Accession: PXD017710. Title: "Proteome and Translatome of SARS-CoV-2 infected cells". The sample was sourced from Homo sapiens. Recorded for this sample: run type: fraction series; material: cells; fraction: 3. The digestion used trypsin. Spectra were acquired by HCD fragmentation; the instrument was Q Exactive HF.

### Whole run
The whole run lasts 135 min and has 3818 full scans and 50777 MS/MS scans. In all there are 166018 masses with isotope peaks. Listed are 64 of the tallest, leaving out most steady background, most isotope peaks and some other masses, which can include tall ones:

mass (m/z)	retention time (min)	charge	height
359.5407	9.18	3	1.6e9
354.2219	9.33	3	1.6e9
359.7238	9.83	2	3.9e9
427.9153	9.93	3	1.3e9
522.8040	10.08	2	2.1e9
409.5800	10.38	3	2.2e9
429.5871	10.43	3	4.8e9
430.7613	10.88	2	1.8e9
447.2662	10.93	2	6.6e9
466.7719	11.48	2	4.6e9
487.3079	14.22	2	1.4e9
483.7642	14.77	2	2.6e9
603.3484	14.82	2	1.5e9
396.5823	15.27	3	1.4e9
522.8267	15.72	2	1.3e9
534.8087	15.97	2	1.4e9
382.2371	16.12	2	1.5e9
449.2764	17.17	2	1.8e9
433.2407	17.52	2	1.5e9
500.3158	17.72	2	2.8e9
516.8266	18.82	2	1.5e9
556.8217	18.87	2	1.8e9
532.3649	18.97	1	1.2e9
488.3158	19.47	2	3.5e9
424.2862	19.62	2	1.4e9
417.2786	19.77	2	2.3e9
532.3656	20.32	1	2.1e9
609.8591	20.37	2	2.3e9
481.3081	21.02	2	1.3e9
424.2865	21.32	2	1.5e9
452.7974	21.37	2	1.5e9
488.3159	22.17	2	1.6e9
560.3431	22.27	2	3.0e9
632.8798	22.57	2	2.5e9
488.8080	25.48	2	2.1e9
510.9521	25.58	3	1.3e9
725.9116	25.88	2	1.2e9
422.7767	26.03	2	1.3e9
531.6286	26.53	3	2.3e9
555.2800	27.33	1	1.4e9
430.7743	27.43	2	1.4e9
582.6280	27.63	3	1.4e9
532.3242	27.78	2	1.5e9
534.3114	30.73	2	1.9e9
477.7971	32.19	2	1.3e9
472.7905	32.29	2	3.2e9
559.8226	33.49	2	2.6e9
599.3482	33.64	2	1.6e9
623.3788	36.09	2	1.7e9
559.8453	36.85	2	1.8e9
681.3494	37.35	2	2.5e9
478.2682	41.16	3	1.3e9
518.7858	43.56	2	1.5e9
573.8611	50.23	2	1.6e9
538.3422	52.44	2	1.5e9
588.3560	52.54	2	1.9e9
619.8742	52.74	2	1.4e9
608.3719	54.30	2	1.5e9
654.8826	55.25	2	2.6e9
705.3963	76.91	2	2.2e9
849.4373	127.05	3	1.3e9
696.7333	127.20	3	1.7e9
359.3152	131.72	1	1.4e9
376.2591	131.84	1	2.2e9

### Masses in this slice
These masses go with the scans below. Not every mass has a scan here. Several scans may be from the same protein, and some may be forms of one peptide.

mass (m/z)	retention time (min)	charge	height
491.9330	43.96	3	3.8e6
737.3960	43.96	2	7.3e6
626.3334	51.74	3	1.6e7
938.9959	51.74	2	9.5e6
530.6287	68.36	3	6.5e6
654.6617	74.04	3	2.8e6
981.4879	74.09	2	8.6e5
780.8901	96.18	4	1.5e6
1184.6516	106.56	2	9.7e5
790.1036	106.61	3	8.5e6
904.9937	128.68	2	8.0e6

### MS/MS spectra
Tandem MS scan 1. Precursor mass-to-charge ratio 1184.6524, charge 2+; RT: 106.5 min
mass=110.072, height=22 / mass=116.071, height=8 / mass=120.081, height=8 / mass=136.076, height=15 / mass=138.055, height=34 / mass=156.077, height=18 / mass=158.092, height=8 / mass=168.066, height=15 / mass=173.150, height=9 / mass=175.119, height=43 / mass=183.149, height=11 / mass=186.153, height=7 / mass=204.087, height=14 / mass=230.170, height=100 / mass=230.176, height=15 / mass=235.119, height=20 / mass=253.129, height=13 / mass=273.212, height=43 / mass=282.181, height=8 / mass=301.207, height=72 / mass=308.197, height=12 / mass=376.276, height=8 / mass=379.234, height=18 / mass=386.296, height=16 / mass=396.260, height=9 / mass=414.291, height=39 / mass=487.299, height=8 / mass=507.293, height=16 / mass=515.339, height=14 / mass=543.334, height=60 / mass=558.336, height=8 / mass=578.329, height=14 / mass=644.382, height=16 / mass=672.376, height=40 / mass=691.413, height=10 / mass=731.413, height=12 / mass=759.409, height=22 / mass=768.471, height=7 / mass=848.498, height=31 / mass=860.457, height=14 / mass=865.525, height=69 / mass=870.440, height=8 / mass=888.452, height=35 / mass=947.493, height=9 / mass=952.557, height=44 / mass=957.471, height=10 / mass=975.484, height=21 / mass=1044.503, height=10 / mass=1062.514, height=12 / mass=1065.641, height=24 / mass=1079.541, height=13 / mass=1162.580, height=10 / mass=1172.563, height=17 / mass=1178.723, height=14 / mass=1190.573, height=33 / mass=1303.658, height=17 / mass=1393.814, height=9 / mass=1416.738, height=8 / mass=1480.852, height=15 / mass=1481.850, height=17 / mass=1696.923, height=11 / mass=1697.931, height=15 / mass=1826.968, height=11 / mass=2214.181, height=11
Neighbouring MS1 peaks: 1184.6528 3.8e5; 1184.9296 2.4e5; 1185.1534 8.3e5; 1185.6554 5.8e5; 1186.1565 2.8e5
ID: (tmt)-ALEESESSQLISPPLAQAIR (prob. 99%)
Fragment annotation: y1-NH3 158.092, y1 175.119, tag ion 230.170, a1 273.212, PLA internal 282.181, b1 301.207, PPL internal 308.197, PPLA internal 379.234, a2 386.296, b2 414.291, y4 487.299, PPLAQ internal 507.293, a3 515.339, b3 543.334, y5 558.336, PPLAQA internal 578.329, a4 644.382, b4 672.376, a5 731.413, b5 759.409, y7 768.471, y8-NH3 848.498, a6 860.457, y8 865.525, b6-H2O 870.440, b6 888.452, a7 947.493, y9 952.557, b7-H2O 957.471, b7 975.484, b8-H2O 1044.503, b8 1062.514, y10 1065.641, a9 1162.580, b9-H2O 1172.563, y11 1178.723, b9 1190.573, b10 1303.658, y13 1393.814, b11 1416.738, y14 1480.852, y14+i 1481.850, y16 1696.923, y16+i 1697.931

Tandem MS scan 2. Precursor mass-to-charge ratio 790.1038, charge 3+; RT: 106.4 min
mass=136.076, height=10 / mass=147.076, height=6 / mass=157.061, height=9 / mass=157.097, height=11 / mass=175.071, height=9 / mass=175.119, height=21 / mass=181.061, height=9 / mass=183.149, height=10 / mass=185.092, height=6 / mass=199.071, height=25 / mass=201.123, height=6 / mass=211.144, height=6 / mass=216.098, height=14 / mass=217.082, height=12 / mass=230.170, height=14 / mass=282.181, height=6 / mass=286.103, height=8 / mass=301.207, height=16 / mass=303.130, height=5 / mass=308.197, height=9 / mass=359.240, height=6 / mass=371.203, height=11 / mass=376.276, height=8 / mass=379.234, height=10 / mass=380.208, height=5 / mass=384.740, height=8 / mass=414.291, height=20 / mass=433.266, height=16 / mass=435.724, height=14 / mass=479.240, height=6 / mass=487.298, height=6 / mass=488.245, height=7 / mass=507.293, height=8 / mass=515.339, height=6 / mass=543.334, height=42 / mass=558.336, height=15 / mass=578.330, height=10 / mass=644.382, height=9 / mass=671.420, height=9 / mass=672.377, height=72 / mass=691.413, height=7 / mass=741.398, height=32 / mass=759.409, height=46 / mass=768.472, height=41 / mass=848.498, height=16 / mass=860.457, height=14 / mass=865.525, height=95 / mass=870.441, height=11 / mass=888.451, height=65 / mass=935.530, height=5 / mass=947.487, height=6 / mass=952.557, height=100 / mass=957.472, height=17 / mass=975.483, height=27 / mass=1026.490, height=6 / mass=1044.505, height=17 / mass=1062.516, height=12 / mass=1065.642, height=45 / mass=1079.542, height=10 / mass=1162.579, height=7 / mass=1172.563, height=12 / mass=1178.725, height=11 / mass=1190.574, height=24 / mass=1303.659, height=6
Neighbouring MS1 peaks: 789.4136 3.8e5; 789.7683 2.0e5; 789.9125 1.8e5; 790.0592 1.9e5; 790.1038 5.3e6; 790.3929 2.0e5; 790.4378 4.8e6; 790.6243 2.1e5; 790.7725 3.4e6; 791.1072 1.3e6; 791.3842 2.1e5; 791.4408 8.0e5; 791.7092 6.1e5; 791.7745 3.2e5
The same neutral mass as scan 1, at another charge and at about the same time. Shared peaks include scan 1's y1, y4, y5, y7, y8, y9, y10 and y11.
ID: (tmt)-ALEESESSQLISPPLAQAIR (prob. 99%)
Fragment annotation: SS-CO internal 147.076, SS-H2O internal 157.061, SP-CO internal 157.097, SS internal 175.071, y1 175.119, PL-CO internal 183.149, SP internal 185.092, ES-H2O internal 199.071, IS internal 201.123, PL internal 211.144, SQ internal 216.098, ES internal 217.082, tag ion 230.170, PLA internal 282.181, b1 301.207, SSQ internal 303.130, PPL internal 308.197, y3 359.240, PPLA internal 379.234, y7²⁺ 384.740, b2 414.291, y8²⁺ 433.266, y4 487.298, PPLAQ internal 507.293, a3 515.339, b3 543.334, y5 558.336, PPLAQA internal 578.330, a4 644.382, y6 671.420, b4 672.377, b5-H2O 741.398, b5 759.409, y7 768.472, y8-NH3 848.498, a6 860.457, y8 865.525, b6-H2O 870.441, b6 888.451, y9-NH3 935.530, a7 947.487, y9 952.557, b7-H2O 957.472, b7 975.483, b8-H2O 1044.505, b8 1062.516, y10 1065.642, a9 1162.579, b9-H2O 1172.563, y11 1178.725, b9 1190.574, b10 1303.659

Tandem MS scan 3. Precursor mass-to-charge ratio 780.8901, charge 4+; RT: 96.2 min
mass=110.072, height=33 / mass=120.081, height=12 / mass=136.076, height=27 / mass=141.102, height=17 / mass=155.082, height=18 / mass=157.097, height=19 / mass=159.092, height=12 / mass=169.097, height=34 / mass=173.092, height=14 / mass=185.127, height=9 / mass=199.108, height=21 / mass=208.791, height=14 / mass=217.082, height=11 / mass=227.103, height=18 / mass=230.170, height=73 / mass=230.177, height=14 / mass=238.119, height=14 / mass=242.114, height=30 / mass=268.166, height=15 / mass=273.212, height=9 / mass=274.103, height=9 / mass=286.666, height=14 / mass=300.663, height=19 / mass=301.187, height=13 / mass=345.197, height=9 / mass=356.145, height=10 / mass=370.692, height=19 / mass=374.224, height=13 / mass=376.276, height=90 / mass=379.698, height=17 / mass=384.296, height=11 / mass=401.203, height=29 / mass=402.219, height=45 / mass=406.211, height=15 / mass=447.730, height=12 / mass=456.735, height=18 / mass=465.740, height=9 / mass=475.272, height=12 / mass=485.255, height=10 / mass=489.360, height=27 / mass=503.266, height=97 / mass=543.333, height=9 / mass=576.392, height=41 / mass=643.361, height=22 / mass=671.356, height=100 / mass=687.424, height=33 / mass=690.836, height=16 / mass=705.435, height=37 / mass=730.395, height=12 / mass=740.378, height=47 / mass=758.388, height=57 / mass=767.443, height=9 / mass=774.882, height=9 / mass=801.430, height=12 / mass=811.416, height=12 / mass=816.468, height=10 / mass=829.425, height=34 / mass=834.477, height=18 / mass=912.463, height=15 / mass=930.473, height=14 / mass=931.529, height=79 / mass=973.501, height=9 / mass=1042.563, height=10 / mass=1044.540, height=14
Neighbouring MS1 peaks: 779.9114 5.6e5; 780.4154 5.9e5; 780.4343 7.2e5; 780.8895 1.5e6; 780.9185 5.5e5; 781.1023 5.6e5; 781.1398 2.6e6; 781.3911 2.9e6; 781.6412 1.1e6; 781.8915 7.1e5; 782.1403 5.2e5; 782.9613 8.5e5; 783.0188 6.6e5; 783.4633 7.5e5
ID: no peptide assigned

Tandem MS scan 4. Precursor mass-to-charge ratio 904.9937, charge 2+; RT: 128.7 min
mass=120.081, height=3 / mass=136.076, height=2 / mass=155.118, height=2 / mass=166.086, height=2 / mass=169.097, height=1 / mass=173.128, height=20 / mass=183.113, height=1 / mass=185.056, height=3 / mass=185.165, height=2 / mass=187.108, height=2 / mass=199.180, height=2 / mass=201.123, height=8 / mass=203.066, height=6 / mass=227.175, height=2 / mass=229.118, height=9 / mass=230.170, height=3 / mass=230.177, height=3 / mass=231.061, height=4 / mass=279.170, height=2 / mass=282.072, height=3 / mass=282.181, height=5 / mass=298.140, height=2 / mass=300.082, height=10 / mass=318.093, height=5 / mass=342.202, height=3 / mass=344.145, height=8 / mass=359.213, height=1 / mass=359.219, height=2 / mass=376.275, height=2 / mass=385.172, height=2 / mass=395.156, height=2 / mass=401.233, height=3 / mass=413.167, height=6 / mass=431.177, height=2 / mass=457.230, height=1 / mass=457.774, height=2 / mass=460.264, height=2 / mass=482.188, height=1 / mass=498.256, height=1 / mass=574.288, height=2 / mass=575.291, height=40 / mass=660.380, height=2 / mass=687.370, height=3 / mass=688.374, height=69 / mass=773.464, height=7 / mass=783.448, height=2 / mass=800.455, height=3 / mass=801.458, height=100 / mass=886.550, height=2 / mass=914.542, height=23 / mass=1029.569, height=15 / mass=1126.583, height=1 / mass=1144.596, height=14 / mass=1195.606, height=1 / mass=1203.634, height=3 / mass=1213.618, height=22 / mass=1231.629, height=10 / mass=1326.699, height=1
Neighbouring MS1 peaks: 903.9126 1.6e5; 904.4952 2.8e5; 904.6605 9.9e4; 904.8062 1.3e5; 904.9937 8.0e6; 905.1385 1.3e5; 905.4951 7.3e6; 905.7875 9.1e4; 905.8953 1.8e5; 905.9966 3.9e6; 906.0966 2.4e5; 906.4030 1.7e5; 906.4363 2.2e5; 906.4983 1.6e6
ID: (tmt)-ETDLLLDDSLVSIF (prob. 99%)
Fragment annotation: imm. F 120.081, y1 166.086, VS-H2O internal 169.097, SL-CO internal 173.128, SL-H2O internal 183.113, DS-H2O internal 185.056, VS internal 187.108, LL-CO internal 199.180, SL internal 201.123, DS internal 203.066, LL internal 227.175, DL internal 229.118, tag ion 230.170, DD internal 231.061, y2 279.170, DDS-H2O internal 300.082, DDS internal 318.093, DLL internal 342.202, LDD internal 344.145, b1 359.213, LDDS internal 431.177, LLDD internal 457.230, b2 460.264, b3 575.291, a4 660.380, b4 688.374, a5 773.464, b5-H2O 783.448, b5 801.458, a6 886.550, b6 914.542, b7 1029.569, b8-H2O 1126.583, b8 1144.596, a9 1203.634, b9-H2O 1213.618, b9 1231.629, b10-H2O 1326.699

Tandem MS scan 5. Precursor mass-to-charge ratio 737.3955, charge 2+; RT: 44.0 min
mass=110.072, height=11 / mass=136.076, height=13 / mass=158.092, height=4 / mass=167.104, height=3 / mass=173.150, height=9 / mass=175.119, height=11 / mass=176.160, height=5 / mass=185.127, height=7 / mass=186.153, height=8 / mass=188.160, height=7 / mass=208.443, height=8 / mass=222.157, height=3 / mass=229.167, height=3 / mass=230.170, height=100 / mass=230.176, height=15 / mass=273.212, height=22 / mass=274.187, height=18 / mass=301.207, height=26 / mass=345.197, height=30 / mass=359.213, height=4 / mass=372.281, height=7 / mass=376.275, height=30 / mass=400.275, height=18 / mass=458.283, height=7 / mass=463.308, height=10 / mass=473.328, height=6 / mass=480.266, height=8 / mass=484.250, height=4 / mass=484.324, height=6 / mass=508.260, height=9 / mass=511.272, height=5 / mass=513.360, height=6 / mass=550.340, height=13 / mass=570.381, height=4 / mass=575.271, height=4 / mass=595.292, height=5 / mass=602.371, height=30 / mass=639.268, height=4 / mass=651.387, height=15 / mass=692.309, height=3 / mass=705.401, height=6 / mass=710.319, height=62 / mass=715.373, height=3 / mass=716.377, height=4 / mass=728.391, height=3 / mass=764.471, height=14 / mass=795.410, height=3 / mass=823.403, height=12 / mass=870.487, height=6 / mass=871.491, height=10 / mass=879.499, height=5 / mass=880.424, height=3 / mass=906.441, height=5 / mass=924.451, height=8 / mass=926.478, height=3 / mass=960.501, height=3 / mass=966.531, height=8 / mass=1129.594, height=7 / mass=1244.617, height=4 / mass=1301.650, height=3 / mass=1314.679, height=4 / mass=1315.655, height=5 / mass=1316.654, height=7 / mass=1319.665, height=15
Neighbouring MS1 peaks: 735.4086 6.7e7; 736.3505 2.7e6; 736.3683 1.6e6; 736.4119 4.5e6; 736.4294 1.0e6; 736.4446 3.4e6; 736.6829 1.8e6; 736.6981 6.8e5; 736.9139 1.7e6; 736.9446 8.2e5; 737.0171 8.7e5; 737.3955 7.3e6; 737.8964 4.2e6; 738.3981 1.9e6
ID: (tmt)-DYSDITSSK(tmt) (prob. 99%)
Fragment annotation: imm. Y 136.076, tag ion 230.170, b1 345.197, y1 376.275, y2 463.308, a2 480.266, b2 508.260, y3 550.340, b3 595.292, y4 651.387, b4-H2O 692.309, b4 710.319, precursor-H2O²⁺ 728.391, y5 764.471, a5 795.410, b5 823.403, y6 879.499, b6-H2O 906.441, b6 924.451, y7 966.531, y8 1129.594

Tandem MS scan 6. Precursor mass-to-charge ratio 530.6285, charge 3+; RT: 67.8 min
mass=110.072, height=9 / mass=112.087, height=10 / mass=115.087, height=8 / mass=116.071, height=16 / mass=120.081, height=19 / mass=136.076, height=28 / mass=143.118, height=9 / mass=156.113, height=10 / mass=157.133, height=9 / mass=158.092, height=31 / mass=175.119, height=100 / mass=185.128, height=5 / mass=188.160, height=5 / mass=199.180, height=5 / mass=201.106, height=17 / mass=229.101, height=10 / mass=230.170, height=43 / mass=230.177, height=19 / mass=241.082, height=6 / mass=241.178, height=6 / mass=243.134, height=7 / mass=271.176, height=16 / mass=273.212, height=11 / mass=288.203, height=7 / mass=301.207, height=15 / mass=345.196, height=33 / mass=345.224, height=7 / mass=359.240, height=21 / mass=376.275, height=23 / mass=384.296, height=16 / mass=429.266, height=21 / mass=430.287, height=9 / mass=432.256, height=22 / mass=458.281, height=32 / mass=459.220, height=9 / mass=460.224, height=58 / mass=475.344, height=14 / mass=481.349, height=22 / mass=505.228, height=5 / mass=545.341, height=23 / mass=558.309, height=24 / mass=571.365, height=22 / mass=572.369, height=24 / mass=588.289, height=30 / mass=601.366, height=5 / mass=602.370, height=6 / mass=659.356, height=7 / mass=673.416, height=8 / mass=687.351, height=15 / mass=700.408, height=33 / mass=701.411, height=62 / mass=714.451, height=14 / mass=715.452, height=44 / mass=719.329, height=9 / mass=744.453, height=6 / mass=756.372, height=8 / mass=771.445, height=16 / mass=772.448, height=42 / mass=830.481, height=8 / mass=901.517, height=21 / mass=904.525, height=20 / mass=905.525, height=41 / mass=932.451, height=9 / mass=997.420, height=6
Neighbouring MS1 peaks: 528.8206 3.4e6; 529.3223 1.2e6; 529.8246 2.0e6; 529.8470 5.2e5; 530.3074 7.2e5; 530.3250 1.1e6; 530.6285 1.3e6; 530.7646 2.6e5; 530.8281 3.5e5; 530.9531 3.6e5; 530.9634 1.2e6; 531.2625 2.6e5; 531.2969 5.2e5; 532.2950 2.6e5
ID: (tmt)-AQEESTGLLSGLR (prob. 99%)
Fragment annotation: imm. R-NH3 112.087, y1-NH3 158.092, y1 175.119, tag ion 230.170, y2-NH3 271.176, a1 273.212, y2 288.203, b1 301.207, y3 345.224, b2 429.266, y4 432.256, y5 545.341, b3 558.309, a4 659.356, b4 687.351, y7 715.452, b5-H2O 756.372, b7 932.451

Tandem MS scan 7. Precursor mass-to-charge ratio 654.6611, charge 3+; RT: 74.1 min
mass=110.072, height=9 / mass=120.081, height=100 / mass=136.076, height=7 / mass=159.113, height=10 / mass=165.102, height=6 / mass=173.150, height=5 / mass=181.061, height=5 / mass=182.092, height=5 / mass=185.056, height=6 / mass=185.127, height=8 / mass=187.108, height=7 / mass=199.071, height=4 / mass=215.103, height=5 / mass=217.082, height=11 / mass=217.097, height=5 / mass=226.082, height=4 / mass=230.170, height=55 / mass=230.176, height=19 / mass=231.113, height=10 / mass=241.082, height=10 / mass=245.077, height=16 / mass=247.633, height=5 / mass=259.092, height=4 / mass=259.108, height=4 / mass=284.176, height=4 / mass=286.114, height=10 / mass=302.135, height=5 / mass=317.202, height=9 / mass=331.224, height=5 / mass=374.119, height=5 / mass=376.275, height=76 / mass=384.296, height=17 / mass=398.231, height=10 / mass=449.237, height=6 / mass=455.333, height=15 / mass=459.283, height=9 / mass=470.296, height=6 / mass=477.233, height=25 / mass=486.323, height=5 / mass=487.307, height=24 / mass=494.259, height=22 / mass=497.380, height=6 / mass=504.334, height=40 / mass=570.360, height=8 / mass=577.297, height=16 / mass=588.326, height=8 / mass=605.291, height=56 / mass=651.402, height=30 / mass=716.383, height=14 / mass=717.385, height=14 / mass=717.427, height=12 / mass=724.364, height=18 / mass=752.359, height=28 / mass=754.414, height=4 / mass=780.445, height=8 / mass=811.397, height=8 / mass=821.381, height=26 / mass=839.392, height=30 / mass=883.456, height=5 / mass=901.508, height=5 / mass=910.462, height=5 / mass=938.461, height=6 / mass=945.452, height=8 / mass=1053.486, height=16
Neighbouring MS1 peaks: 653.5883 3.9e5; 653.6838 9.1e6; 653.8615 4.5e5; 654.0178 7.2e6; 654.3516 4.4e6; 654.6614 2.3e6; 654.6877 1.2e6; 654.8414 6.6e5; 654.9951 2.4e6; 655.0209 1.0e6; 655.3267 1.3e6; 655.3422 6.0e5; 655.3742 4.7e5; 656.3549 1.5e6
ID: (tmt)-SC(cam)QFSVDEEFQK(tmt) (prob. 99%)
Fragment annotation: imm. F 120.081, SV-CO internal 159.113, SV internal 187.108, VD internal 215.103, DE-CO internal 217.082, tag ion 230.170, EE-H2O internal 241.082, DE internal 245.077, EE internal 259.092, SVD internal 302.135, b1 317.202, DEE internal 374.119, y1 376.275, a2 449.237, b2 477.233, y2-H2O 486.323, y2-NH3 487.307, y2 504.334, a3 577.297, b3 605.291, y3 651.402, a4 724.364, b4 752.359, y4 780.445, a5 811.397, b5-H2O 821.381, b5 839.392, a6 910.462, b6 938.461, b7 1053.486

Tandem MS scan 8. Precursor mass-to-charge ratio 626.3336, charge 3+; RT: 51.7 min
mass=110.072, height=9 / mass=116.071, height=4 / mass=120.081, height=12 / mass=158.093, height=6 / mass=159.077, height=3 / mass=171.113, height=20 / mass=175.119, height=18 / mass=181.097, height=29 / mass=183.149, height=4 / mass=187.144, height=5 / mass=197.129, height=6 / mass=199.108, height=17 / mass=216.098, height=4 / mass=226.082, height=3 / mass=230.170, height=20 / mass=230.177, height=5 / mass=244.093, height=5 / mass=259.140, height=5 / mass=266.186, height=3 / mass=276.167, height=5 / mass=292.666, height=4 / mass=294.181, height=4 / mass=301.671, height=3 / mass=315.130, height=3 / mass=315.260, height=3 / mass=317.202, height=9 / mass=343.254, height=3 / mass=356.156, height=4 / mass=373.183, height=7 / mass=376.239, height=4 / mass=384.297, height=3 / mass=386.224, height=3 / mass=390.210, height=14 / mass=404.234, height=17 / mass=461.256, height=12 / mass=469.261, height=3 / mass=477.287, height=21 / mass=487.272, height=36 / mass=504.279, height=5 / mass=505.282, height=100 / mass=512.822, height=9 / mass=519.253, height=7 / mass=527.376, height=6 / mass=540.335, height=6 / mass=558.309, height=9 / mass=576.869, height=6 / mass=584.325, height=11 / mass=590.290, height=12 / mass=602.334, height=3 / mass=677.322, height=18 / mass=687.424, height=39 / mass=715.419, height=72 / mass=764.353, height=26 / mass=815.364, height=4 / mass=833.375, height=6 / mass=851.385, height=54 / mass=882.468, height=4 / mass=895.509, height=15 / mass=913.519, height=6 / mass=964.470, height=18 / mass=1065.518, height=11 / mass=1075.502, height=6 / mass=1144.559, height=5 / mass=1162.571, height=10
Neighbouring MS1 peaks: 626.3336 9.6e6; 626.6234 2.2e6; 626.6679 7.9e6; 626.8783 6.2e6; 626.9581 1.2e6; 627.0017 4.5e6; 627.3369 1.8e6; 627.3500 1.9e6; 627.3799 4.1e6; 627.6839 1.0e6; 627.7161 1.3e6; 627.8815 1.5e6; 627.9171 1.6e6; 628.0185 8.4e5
ID: (tmt)-SSTPLPTISSSAENTR (prob. 99%)
Fragment annotation: y1-NH3 158.093, SA internal 159.077, TP-CO internal 171.113, y1 175.119, TP-H2O internal 181.097, TP internal 199.108, NT internal 216.098, EN-H2O internal 226.082, tag ion 230.170, EN internal 244.093, y2-NH3 259.140, y2 276.167, AEN internal 315.130, b1 317.202, y3-NH3 373.183, a2 376.239, b2-H2O 386.224, y3 390.210, b2 404.234, a3 477.287, b3-H2O 487.272, b3 505.282, y4 519.253, b4-H2O 584.325, y5 590.290, b4 602.334, y6 677.322, a5 687.424, b5 715.419, y7 764.353, y8-H2O 833.375, y8 851.385, b7-H2O 895.509, b7 913.519, y9 964.470, y10 1065.518, y11-H2O 1144.559, y11 1162.571

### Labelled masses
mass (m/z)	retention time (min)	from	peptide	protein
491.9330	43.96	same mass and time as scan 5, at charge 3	(tmt)-DYSDITSSK(tmt)	GTF2E2
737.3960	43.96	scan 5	(tmt)-DYSDITSSK(tmt)	GTF2E2
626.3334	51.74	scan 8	(tmt)-SSTPLPTISSSAENTR	TMPO
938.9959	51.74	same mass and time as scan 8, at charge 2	(tmt)-SSTPLPTISSSAENTR	TMPO
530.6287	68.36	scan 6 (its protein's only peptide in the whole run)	(tmt)-AQEESTGLLSGLR	GTF2H4 (rests on one peptide)
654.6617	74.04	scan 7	(tmt)-SC(cam)QFSVDEEFQK(tmt)	GTF2E2
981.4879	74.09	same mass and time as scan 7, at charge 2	(tmt)-SC(cam)QFSVDEEFQK(tmt)	GTF2E2
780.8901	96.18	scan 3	no label	-
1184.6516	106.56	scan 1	(tmt)-ALEESESSQLISPPLAQAIR	TMPO
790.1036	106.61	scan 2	(tmt)-ALEESESSQLISPPLAQAIR	TMPO
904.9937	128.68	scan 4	(tmt)-ETDLLLDDSLVSIF	PRDX5

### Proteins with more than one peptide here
- Scans 1, 2 and 8: 2 peptides of Lamina-associated polypeptide 2, isoform alpha (TMPO, P42166). These scans cover residues 158-173 and 359-378 of its 694 residues.
- Scans 5 and 7: 2 peptides of Transcription initiation factor IIE subunit beta (GTF2E2, P29084). These scans cover residues 207-218 and 283-291 of its 291 residues.